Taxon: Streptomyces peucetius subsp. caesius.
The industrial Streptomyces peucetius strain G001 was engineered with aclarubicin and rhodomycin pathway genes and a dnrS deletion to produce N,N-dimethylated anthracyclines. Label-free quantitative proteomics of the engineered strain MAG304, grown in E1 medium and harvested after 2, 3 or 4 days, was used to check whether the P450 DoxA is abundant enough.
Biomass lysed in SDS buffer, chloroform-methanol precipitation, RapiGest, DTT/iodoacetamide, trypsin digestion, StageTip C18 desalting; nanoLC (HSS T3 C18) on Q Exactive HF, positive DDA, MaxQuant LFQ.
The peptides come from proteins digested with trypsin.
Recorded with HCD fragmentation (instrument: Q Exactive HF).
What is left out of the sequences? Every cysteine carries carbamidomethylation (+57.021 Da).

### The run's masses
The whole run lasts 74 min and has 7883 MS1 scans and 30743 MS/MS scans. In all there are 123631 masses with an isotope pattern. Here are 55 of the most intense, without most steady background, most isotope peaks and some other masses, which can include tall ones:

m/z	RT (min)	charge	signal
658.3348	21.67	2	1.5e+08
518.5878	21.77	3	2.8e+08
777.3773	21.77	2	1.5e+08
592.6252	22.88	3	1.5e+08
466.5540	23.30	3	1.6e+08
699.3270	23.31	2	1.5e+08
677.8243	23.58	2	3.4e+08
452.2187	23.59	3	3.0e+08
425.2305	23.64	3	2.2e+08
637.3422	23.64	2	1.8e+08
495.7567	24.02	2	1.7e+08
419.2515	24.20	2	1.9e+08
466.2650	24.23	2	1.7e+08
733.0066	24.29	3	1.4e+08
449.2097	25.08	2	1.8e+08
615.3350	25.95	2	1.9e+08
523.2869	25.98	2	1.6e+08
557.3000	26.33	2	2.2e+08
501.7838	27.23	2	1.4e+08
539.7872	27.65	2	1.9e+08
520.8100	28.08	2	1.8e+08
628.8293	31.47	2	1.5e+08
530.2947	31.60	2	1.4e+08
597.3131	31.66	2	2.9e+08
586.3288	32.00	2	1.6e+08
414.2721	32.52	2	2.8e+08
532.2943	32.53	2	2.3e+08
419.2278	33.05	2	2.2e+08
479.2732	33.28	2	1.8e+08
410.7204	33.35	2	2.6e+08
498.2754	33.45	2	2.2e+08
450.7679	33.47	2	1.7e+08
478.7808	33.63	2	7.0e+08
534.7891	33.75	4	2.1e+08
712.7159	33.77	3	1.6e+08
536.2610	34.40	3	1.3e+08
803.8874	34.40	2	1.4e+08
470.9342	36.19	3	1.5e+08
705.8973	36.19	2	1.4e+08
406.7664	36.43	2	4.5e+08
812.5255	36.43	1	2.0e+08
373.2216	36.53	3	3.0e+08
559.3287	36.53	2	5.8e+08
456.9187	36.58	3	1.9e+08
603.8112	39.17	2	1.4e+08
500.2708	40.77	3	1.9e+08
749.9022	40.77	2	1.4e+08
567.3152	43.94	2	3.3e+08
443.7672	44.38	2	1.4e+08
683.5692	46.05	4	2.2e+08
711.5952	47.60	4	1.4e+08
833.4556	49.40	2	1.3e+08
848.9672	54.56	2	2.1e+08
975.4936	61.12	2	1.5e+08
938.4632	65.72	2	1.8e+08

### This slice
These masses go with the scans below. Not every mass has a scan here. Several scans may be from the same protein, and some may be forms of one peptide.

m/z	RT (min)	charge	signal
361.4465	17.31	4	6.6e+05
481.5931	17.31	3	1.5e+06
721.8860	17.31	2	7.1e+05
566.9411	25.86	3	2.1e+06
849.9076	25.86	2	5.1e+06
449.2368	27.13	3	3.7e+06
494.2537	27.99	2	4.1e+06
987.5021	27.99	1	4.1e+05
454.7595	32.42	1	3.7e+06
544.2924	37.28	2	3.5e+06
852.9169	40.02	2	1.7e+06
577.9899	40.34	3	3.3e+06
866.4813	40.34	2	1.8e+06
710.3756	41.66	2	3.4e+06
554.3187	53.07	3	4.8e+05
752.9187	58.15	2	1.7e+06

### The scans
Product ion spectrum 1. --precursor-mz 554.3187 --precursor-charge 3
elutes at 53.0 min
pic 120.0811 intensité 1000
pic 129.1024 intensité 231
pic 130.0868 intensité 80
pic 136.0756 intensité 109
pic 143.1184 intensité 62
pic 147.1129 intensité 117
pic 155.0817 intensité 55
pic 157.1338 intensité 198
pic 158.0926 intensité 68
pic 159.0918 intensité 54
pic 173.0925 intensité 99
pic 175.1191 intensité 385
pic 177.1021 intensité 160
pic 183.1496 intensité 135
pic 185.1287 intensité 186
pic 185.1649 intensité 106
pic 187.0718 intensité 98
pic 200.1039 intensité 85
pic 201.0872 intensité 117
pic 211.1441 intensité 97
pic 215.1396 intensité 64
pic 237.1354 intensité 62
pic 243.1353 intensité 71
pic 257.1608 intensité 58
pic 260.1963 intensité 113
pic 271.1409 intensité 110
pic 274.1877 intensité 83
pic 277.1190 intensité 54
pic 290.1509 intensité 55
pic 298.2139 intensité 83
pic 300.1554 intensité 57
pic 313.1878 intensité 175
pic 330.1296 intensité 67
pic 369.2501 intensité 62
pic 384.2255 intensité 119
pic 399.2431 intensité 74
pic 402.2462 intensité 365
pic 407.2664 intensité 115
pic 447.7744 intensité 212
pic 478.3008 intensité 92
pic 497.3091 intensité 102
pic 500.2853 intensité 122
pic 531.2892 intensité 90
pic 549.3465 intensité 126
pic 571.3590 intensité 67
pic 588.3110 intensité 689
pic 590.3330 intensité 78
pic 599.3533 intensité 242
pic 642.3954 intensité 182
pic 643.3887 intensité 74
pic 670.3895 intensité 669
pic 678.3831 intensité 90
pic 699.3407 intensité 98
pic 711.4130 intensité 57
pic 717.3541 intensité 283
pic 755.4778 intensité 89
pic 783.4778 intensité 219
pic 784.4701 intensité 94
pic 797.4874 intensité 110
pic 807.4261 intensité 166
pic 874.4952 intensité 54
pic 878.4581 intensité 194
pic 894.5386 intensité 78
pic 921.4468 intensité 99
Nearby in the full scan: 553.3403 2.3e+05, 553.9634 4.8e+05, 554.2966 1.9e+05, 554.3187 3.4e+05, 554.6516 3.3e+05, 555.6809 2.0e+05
Fragment ions: y1 +K 147.11, y2 +L 260.20, y3 +F 407.27, y4 +A 478.30, y5 +A 549.35, y6 +E 678.38, y7 +E 807.43, y8 +A 878.46, b4 500.29, b5 +V 599.35, b6 +A 670.39, b7 +L 783.48, y1-H2O 129.10, y1-NH3 130.09, a5 571.36, a6 642.40, a7 755.48, AAF internal 290.15, AEE internal 330.13, immonium F 120.08
Assignment: RIETVALAEEAAFLK (weak); else RIETVAIAEEAAFLK (weak)
From: Alanine--tRNA ligase (alaS, A0ABY6I5S0)

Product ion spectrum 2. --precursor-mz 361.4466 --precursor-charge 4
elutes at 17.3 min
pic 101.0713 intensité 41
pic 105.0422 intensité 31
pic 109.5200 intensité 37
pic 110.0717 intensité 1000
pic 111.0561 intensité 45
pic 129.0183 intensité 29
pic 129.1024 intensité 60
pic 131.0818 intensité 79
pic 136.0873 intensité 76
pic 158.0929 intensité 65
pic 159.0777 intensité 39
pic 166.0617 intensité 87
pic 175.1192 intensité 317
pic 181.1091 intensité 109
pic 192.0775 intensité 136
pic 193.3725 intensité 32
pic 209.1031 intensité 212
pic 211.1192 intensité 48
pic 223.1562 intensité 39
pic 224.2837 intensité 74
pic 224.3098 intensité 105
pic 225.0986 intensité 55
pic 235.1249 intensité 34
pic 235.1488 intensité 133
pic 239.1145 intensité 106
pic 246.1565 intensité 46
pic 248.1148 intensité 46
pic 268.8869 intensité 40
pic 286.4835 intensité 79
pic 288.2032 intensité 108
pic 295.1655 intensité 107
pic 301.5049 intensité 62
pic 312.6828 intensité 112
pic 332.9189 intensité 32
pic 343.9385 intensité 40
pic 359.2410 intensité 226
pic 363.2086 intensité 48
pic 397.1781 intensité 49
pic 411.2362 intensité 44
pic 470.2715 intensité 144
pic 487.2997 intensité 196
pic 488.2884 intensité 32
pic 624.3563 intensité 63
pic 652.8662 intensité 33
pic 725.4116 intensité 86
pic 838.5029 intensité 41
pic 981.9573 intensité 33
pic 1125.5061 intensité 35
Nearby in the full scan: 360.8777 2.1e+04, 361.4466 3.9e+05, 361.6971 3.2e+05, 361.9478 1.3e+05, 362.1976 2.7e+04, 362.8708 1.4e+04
Fragment ions: y1 +R 175.12, y2 +L 288.20, y3 +A 359.24, y4 +Q 487.30, y5 +H 624.36, y5++ 312.68, y6 +T 725.41, y6++ 363.21, b2 +AH 209.10, y1-NH3 158.09, y4-NH3 470.27, y7-NH3++ 411.24, a2 181.11, SA-CO internal 131.08, SA internal 159.08, TH-CO internal 211.12, HS internal 225.10, TH internal 239.11, immonium Q 101.07, immonium H 110.07
Assignment: AHSATHLTHQALR (very strong)
From: Alanine--tRNA ligase (alaS, A0ABY6I5S0)

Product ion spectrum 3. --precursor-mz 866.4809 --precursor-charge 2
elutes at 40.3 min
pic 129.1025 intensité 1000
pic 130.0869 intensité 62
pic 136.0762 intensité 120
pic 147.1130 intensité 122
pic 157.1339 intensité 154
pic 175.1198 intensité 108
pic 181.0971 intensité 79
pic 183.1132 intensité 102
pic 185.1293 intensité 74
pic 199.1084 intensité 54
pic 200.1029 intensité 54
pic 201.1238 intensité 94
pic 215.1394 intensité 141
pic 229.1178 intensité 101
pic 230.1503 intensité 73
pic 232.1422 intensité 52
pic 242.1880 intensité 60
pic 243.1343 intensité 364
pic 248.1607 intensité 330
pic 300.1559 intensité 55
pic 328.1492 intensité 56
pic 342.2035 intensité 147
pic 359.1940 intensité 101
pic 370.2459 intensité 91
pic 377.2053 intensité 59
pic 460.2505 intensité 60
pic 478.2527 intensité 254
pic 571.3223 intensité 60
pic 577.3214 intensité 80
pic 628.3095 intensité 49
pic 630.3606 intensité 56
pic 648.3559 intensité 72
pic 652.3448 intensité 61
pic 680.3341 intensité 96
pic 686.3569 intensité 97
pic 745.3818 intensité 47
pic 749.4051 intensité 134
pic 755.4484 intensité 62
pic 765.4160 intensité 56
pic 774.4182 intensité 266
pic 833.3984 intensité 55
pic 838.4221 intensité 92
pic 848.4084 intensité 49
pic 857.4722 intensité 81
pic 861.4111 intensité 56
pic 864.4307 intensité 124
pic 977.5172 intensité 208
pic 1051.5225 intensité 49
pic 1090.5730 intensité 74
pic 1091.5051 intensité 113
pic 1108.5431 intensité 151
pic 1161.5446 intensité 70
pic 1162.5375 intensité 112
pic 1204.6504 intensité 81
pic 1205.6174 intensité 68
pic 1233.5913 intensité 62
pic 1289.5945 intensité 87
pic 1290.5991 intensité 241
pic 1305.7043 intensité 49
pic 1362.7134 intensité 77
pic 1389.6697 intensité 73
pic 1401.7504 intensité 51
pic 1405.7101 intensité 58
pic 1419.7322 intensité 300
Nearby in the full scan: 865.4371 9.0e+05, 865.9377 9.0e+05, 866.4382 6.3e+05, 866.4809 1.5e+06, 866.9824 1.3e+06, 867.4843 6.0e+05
Fragment ions: y1 +K 147.11, y2 +T 248.16, y3 +E 377.21, y4 +T 478.25, y5 +V 577.32, y6 +A 648.36, y7 +T 749.41, y8 +D 864.43, y9 +L 977.52, y11 +NI 1204.65, y12 +T 1305.70, y13 +G 1362.71, y14 +G 1419.73, y15++ +K 774.42, b2 +AL 185.13, b4 +KG 370.25, b8 755.45, y1-H2O 129.10, y1-NH3 130.09, y2-H2O 230.15, y3-H2O 359.19, y15-H2O++ 765.42, a2 157.13, p-H2O++ 857.47
Assignment: ALKGGTNILDTAVTETK (very strong)
From: Alanine--tRNA ligase (alaS, A0ABY6I5S0)
Further peaks fit a co-eluting peptide: IEVVGAATEDDAVEVGR (2+, m/z 865.44): y1 175.12, y2 232.14, b2 243.13, b3 342.20, y4 460.25, y6 630.36, y7 745.38, y11 1161.54, y13 1289.59

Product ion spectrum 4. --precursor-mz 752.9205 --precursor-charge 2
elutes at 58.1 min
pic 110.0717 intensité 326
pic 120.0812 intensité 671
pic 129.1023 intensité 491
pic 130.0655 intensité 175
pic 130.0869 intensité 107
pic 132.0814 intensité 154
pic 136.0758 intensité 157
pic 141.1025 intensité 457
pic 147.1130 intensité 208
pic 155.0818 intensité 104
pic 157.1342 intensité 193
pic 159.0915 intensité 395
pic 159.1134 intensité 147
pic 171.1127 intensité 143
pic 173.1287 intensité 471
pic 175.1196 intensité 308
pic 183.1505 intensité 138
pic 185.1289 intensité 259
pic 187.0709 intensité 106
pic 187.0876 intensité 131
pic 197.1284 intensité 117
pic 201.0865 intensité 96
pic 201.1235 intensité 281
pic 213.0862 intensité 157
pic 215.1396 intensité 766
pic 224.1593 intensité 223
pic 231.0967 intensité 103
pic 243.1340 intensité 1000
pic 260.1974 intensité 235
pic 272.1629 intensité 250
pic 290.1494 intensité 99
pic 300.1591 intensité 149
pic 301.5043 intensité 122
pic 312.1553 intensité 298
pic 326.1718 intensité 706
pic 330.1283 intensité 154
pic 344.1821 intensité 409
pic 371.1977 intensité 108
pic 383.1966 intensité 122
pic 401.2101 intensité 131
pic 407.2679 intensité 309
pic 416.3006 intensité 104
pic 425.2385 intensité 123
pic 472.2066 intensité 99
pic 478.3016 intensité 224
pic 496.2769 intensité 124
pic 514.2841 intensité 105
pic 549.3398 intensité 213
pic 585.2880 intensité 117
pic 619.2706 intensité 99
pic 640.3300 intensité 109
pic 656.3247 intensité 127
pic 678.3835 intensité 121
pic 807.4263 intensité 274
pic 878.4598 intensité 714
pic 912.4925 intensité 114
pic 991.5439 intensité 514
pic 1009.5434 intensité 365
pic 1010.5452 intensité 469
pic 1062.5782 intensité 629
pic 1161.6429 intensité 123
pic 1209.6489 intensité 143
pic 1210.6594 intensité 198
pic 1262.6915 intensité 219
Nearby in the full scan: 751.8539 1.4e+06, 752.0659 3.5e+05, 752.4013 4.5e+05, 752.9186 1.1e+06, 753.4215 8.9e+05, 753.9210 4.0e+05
Fragment ions: y1 +K 147.11, y2 +L 260.20, y3 +F 407.27, y4 +A 478.30, y5 +A 549.34, y6 +E 678.38, y7 +E 807.43, y8 +A 878.46, y9 +L 991.54, y9++ 496.28, y10 +A 1062.58, y11 +V 1161.64, y12 +T 1262.69, b2 +IE 243.13, b3 +T 344.18, b5 +VA 514.28, y1-H2O 129.10, y1-NH3 130.09, b3-H2O 326.17, b4-H2O 425.24, a2 215.14, AL-CO internal 157.13, VA internal 171.11, TV-CO internal 173.13, AL internal 185.13, AE internal 201.09, TV internal 201.12, ET-H2O internal 213.09, ET internal 231.10, TVA internal 272.16, AAF internal 290.15, AEE internal 330.13, immonium F 120.08
Assignment: IETVALAEEAAFLK (weak); else IETVAIAEEAAFLK (weak)
From: Alanine--tRNA ligase (alaS, A0ABY6I5S0)

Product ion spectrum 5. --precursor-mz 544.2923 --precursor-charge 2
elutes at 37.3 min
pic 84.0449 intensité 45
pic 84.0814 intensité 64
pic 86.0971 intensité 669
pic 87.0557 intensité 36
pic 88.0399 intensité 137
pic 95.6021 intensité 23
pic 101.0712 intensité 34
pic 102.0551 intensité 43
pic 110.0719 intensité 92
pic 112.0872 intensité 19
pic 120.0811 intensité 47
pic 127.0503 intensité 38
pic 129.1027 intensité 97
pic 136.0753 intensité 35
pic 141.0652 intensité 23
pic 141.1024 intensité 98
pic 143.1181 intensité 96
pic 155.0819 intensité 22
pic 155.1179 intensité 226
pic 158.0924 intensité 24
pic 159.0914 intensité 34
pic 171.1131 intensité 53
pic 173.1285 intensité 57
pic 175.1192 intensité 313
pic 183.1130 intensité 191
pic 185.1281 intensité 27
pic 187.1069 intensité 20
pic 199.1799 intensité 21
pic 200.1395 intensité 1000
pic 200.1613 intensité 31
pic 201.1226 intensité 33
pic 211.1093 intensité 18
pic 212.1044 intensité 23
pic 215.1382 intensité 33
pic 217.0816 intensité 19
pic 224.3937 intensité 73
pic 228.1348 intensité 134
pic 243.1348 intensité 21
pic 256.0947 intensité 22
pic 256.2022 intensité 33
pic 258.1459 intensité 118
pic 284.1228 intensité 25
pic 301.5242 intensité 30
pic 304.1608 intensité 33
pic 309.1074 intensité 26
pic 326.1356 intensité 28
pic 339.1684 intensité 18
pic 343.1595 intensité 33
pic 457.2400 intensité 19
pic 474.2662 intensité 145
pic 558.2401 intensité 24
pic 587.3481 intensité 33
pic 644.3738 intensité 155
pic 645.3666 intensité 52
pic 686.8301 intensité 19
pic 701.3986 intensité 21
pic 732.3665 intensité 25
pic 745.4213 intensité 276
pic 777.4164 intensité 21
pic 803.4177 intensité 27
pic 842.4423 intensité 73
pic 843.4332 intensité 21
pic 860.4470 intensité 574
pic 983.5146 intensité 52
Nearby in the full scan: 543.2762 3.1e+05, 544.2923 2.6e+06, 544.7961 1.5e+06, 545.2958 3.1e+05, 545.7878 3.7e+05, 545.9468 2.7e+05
Fragment ions: y1 +R 175.12, y2 +E 304.16, y4 +GL 474.27, y5 +L 587.35, y6 +G 644.37, y7 +T 745.42, y8 +D 860.45, b2 +NI 228.13, b3 +D 343.16, y1-NH3 158.09, y4-NH3 457.24, y8-H2O 842.44, b2-NH3 211.11, b3-NH3 326.14, a1 87.06, a2 200.14, GL-CO internal 143.12, GL internal 171.11, LE-CO internal 215.14, DT internal 217.08, LE internal 243.13, immonium E-H2O 84.04, immonium L/I 86.10, immonium D 88.04, immonium E 102.06, immonium R-NH3 112.09
Assignment: NIDTGLGLER (very strong)
From: Alanine--tRNA ligase (alaS, A0ABY6I5S0)

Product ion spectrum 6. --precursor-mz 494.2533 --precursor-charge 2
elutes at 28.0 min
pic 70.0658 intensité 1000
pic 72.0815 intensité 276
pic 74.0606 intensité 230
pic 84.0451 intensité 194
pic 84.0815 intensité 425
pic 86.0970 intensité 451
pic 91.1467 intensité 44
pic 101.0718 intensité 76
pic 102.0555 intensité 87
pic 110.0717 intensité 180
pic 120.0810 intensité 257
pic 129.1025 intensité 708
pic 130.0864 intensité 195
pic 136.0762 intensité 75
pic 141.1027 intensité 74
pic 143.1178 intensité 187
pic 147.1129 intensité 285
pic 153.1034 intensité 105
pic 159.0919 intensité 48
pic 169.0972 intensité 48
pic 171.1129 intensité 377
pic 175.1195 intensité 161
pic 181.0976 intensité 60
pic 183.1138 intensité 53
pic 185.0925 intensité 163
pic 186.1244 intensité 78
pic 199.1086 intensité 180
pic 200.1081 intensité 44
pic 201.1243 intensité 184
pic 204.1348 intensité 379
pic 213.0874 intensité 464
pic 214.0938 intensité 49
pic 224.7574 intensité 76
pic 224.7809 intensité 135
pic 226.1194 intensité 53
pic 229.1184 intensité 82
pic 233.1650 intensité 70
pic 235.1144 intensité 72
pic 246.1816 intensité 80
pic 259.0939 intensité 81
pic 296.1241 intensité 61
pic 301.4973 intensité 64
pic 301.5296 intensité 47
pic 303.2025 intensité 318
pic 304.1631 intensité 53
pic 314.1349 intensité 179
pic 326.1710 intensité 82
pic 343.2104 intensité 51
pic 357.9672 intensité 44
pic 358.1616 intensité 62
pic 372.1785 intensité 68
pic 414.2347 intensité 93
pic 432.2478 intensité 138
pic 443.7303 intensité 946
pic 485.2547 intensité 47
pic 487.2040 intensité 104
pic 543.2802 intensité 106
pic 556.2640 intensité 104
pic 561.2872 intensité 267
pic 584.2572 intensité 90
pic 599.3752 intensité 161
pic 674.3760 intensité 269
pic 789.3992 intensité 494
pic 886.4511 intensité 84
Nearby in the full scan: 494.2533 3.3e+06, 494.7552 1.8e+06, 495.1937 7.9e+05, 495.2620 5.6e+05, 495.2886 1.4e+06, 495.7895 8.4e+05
Fragment ions: y1 +K 147.11, y2 +G 204.13, y3 +V 303.20, y4 +E 432.25, y5 +E 561.29, y6 +I 674.38, y7 +D 789.40, y8 +P 886.45, y8++ 443.73, b2 +TP 199.11, b3 +D 314.13, b5 +IE 556.26, y1-H2O 129.10, y1-NH3 130.09, y2-H2O 186.12, y4-H2O 414.23, y5-H2O 543.28, b2-H2O 181.10, b3-H2O 296.12, a1 74.06, a2 171.11, p-H2O++ 485.25, PD-CO internal 185.09, DI-CO internal 201.12, PD internal 213.09, DI internal 229.12, EE internal 259.09, PDI internal 326.17, DIE internal 358.16, IEE internal 372.18, DIEE internal 487.20, PDIEE internal 584.26, immonium P 70.07, immonium V 72.08, immonium E-H2O 84.05, immonium K-NH3 84.08, immonium L/I 86.10, immonium E 102.06
Assignment: TPDIEEVGK (very strong)
From: Alanine--tRNA ligase (alaS, A0ABY6I5S0)

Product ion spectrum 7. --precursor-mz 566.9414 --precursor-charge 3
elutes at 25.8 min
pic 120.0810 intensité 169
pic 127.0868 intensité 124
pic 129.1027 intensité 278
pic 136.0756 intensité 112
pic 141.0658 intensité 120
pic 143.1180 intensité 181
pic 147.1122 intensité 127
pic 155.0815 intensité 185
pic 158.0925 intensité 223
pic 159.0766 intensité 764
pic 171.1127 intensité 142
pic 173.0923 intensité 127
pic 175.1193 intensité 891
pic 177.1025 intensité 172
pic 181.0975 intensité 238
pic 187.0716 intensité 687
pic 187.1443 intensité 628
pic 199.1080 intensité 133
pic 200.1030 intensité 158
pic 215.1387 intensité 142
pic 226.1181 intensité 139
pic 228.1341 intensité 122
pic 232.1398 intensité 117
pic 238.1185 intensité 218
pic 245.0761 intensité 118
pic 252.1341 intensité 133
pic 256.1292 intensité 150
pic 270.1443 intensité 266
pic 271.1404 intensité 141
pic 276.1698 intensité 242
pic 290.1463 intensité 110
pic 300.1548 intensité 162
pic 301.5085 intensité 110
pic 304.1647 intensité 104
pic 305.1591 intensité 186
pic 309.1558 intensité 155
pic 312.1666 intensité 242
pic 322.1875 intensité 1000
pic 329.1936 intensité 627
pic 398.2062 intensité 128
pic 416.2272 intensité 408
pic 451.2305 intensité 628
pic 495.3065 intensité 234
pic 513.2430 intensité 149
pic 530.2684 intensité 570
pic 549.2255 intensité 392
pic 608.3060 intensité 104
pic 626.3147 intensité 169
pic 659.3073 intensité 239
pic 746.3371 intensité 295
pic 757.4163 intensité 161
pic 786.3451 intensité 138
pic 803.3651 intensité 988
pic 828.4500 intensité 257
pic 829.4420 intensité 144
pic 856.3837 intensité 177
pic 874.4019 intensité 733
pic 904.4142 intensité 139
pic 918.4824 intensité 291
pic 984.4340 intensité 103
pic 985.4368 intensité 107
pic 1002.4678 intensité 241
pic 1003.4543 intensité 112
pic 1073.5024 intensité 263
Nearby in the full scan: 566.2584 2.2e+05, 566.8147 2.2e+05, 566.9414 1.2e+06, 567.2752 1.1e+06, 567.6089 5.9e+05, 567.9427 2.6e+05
Fragment ions: y1 +R 175.12, y2 +G 232.14, y3 +P 329.19, y4 +S 416.23, y5 +N 530.27, y6 +E 659.31, y7 +S 746.34, y8 +G 803.37, y9 +A 874.40, y10 +Q 1002.47, y11 +A 1073.50, b2 +DA 187.07, b3 +L 300.15, b7 626.31, y1-NH3 158.09, y3-NH3 312.17, y4-NH3++ 200.10, y5-NH3 513.24, y8-NH3 786.35, y9-H2O 856.38, y10-NH3 985.44, b7-H2O 608.31, a2 159.08, GP-CO internal 127.09, LG-CO internal 143.12, GP internal 155.08, LG internal 171.11, TA internal 173.09, PT-H2O internal 181.10, PT internal 199.11, GPT-H2O internal 238.12, PTA-H2O internal 252.13, GPT internal 256.13, PTA internal 270.14, AAQ internal 271.14
Assignment: DALGPTAAQAGSENSPGR (very strong)
From: Alanine--tRNA ligase (alaS, A0ABY6I5S0)

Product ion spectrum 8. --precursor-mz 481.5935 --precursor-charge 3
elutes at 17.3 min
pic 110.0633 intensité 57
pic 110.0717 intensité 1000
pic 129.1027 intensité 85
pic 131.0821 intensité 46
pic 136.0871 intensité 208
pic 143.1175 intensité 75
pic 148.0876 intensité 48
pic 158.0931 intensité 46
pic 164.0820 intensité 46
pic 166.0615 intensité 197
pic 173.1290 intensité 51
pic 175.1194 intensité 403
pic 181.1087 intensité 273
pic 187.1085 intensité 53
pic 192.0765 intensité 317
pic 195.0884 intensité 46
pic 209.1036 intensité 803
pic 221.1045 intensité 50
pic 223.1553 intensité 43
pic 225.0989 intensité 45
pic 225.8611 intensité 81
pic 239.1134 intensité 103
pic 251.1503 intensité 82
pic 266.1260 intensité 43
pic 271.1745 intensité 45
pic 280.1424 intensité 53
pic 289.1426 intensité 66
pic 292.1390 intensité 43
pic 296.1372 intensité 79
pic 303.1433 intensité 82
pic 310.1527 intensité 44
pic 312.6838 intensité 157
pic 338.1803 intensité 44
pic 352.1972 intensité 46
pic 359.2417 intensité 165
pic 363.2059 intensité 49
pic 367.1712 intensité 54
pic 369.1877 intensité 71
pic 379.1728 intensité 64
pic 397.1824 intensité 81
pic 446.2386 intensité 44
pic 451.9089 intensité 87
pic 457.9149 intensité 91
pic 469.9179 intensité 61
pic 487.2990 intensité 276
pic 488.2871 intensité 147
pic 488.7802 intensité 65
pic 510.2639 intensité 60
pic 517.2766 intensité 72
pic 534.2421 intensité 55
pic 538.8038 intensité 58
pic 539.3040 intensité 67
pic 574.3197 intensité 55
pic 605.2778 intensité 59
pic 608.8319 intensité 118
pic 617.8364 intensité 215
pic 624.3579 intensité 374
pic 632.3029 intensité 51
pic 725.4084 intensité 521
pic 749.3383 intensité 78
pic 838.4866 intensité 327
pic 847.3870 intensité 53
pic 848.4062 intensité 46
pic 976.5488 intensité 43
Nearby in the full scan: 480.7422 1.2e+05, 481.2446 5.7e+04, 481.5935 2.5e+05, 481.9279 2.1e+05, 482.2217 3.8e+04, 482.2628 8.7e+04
The same neutral mass as scan 2, at another charge and at about the same time. The peaks in common include scan 2's b2, y1, y3, y4, y5, y5++, y6 and y6++.
Fragment ions: y1 +R 175.12, y3 +AL 359.24, y4 +Q 487.30, y5 +H 624.36, y5++ 312.68, y6 +T 725.41, y6++ 363.21, y7 +L 838.49, y8++ +H 488.29, y9++ +T 538.80, y10++ +A 574.32, y11++ +S 617.84, y12+++ +H 457.91, b2 +AH 209.10, b3 +S 296.14, b4 +A 367.17, b6 +TH 605.28, b6++ 303.14, y1-NH3 158.09, y2-NH3 271.17, y11-H2O++ 608.83, a2 181.11, TH-H2O internal 221.10, HL-CO internal 223.16, HS internal 225.10, TH internal 239.11, HL internal 251.15, HQ internal 266.13, ATH-H2O internal 292.14, ATH internal 310.15, THL internal 352.20, HSAT internal 397.18, immonium H 110.07, y9++ M+1 539.30
Assignment: AHSATHLTHQALR (very strong)
From: Alanine--tRNA ligase (alaS, A0ABY6I5S0)

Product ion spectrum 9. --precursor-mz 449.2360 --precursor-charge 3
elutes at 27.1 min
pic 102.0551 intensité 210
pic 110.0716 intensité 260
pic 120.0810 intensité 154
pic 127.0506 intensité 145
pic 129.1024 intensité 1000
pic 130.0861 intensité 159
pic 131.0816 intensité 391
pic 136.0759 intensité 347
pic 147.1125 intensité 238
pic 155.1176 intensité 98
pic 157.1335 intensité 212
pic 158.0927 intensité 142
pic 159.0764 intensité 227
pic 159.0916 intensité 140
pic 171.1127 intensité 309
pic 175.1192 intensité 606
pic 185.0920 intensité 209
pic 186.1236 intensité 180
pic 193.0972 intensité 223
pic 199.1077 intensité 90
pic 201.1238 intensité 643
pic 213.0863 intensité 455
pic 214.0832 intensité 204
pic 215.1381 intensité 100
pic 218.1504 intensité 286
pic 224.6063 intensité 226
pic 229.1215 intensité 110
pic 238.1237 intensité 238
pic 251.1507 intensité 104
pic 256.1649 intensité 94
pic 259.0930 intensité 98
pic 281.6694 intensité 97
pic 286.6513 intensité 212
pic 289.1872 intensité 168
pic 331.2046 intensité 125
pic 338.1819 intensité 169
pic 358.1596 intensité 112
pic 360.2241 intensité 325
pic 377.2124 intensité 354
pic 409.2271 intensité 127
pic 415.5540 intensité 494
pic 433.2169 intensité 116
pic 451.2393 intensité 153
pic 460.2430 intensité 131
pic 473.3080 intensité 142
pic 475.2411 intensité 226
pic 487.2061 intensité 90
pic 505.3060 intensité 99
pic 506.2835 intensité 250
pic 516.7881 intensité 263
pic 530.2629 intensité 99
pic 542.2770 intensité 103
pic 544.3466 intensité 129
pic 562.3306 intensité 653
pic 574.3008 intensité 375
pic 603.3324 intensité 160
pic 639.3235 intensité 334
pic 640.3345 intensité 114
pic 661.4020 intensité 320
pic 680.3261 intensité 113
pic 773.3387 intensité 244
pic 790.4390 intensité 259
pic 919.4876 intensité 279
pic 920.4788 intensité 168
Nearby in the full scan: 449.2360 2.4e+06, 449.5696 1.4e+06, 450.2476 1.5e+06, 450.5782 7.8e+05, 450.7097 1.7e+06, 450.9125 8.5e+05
Relative to scan 6, this peptide measures about 358.19 Da heavier. Shared peaks include scan 6's b2. Moved by the same mass: that scan's y1 to 505.31 (y4 here), y2 to 562.33 (y5 here), y3 to 661.40 (y6 here), y4 to 790.44 (y7 here), y5 to 919.49 (y8 here).
Fragment ions: y1 +R 175.12, y3 +TT 377.21, y4 +K 505.31, y5 +G 562.33, y5++ 281.67, y6 +V 661.40, y6++ 331.20, y7 +E 790.44, y8 +E 919.49, y8++ 460.24, y9++ +I 516.79, y10++ +D 574.30, y11+++ +P 415.55, b2 +TP 199.11, y1-NH3 158.09, y8-H2O++ 451.24, a2 171.11, DIE internal 358.16, DIEE internal 487.21, immonium E 102.06
Assignment: TPDIEEVGKTTR (very strong)
From: Alanine--tRNA ligase (alaS, A0ABY6I5S0)
Further peaks fit a co-eluting peptide: SATKVDAEAIAAAK (3+, m/z 449.25): y1 147.11, b2 159.08, y2 218.15, y3 289.19, y4 360.22, y5 473.31, y6 544.35

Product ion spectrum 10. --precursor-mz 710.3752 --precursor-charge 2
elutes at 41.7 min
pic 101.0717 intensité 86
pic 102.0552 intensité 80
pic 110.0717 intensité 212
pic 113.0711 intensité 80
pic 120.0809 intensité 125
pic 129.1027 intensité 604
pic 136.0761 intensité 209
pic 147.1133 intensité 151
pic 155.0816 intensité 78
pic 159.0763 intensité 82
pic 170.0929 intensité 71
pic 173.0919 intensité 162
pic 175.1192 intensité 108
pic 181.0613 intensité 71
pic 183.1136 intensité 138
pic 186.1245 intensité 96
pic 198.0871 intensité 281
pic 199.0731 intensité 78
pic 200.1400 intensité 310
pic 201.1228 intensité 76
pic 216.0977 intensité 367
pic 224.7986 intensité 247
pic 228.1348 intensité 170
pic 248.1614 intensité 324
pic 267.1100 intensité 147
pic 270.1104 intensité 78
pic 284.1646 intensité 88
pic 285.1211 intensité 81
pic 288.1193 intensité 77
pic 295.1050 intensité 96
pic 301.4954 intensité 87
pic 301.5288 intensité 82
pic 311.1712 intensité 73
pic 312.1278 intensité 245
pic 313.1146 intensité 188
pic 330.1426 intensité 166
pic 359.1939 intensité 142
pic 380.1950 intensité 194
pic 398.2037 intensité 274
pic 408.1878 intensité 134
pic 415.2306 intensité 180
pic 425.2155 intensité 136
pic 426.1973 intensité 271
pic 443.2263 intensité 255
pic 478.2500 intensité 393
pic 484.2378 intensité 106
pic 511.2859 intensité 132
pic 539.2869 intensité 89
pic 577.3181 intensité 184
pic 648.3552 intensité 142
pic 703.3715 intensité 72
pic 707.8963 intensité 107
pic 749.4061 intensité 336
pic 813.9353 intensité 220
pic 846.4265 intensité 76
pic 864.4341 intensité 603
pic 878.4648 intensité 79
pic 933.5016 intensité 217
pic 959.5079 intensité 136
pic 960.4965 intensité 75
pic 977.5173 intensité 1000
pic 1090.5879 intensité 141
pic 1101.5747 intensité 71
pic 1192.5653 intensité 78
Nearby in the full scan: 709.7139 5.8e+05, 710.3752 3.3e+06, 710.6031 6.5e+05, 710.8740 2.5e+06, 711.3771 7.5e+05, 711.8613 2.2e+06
Compared with scan 3, this peptide measures about 312.21 Da lighter. The peaks in common include scan 3's y1, y2, y4, y5, y6, y7, y8 and y9. Moved by the same mass: that scan's b8 to 443.23 (b5 here).
Fragment ions: y1 +K 147.11, y2 +T 248.16, y4 +TE 478.25, y5 +V 577.32, y6 +A 648.36, y7 +T 749.41, y8 +D 864.43, y9 +L 977.52, y10 +I 1090.59, b3 +GGT 216.10, b4 +N 330.14, b5 +I 443.23, y1-H2O 129.10, y3-H2O 359.19, y8-H2O 846.43, y9-H2O 959.51, y9-NH3 960.50, b3-H2O 198.09, b4-H2O 312.13, b4-NH3 313.11, b5-H2O 425.22, b5-NH3 426.20, b6-NH3 539.29, a5 415.23, TA-H2O internal 155.08, GT internal 159.08, TA internal 173.09, VT-H2O internal 183.11, NI-CO internal 200.14, VT internal 201.12, NI internal 228.13, DTA-H2O internal 270.11, DTA internal 288.12, immonium E 102.06
Assignment: GGTNILDTAVTETK (very strong)
From: Alanine--tRNA ligase (alaS, A0ABY6I5S0)

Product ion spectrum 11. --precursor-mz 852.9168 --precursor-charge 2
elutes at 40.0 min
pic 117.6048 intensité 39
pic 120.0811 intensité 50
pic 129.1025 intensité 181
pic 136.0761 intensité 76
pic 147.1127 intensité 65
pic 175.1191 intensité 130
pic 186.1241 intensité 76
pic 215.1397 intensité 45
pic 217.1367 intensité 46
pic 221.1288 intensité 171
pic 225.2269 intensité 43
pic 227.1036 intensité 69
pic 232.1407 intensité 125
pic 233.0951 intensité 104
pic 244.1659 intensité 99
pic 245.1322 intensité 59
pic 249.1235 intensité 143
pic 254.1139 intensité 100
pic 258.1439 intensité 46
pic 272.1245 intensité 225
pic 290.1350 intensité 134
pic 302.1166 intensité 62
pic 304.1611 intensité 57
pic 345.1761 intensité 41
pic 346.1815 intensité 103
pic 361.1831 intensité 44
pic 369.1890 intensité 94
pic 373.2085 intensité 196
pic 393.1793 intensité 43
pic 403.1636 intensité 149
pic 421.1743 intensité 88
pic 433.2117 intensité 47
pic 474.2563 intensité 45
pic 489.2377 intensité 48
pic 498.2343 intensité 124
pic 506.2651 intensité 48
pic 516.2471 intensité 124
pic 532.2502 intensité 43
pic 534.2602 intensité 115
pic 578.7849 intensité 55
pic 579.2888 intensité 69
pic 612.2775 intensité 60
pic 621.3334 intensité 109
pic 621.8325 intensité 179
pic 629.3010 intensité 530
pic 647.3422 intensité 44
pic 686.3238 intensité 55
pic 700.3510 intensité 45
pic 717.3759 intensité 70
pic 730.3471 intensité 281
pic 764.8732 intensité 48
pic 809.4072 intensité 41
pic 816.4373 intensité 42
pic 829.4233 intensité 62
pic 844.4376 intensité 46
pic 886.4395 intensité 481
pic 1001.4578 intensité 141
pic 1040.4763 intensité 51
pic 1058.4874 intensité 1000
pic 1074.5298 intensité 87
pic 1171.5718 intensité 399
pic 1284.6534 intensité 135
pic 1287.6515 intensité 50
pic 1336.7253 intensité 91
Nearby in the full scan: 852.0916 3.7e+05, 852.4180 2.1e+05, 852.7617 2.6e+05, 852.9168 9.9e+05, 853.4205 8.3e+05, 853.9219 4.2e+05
Fragment ions: y1 +R 175.12, y2 +G 232.14, y3 +E 361.18, y5 +GN 532.25, y6 +P 629.30, y7 +T 730.35, y8 +V 829.42, y9 +G 886.44, y10 +D 1001.46, y11 +G 1058.49, y12 +I 1171.57, y13 +L 1284.65, b3 +TST 290.14, b4 +M 421.17, b5 +L 534.26, b6 +I 647.34, y6-NH3 612.28, y11-H2O 1040.48, b3-H2O 272.12, b4-H2O 403.16, b5-H2O 516.25, a4 393.18, a5 506.27, ML-CO internal 217.14, TM internal 233.10, ML internal 245.13, GVT internal 258.14, TML internal 346.18, STML internal 433.21
Assignment: TSTMLIGDGVTPGNEGR (very strong)
From: Alanine--tRNA ligase (alaS, A0ABY6I5S0)

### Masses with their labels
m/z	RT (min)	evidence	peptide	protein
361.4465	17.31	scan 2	AHSATHLTHQALR	alaS
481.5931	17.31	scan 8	AHSATHLTHQALR	alaS
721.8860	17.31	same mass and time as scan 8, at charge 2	AHSATHLTHQALR	alaS
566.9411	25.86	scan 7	DALGPTAAQAGSENSPGR	alaS
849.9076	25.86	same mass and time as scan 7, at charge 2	DALGPTAAQAGSENSPGR	alaS
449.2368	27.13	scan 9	TPDIEEVGKTTR	alaS
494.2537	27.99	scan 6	TPDIEEVGK	alaS
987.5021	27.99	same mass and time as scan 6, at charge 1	TPDIEEVGK	alaS
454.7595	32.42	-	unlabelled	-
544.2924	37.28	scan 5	NIDTGLGLER	alaS
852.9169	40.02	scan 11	TSTMLIGDGVTPGNEGR	alaS
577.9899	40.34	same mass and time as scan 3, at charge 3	ALKGGTNILDTAVTETK	alaS
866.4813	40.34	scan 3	ALKGGTNILDTAVTETK	alaS
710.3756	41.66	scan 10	GGTNILDTAVTETK	alaS
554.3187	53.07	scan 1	RIETVALAEEAAFLK (I or L uncertain)	alaS
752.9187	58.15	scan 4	IETVALAEEAAFLK (I or L uncertain)	alaS

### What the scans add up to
- Scans 1, 2, 3, 4, 5, 6, 7, 8, 9, 10 and 11: 10 peptides of Alanine--tRNA ligase (alaS, A0ABY6I5S0). These scans cover residues 68-79, 227-236, 287-303, 352-383 and 572-602 of its 889 residues.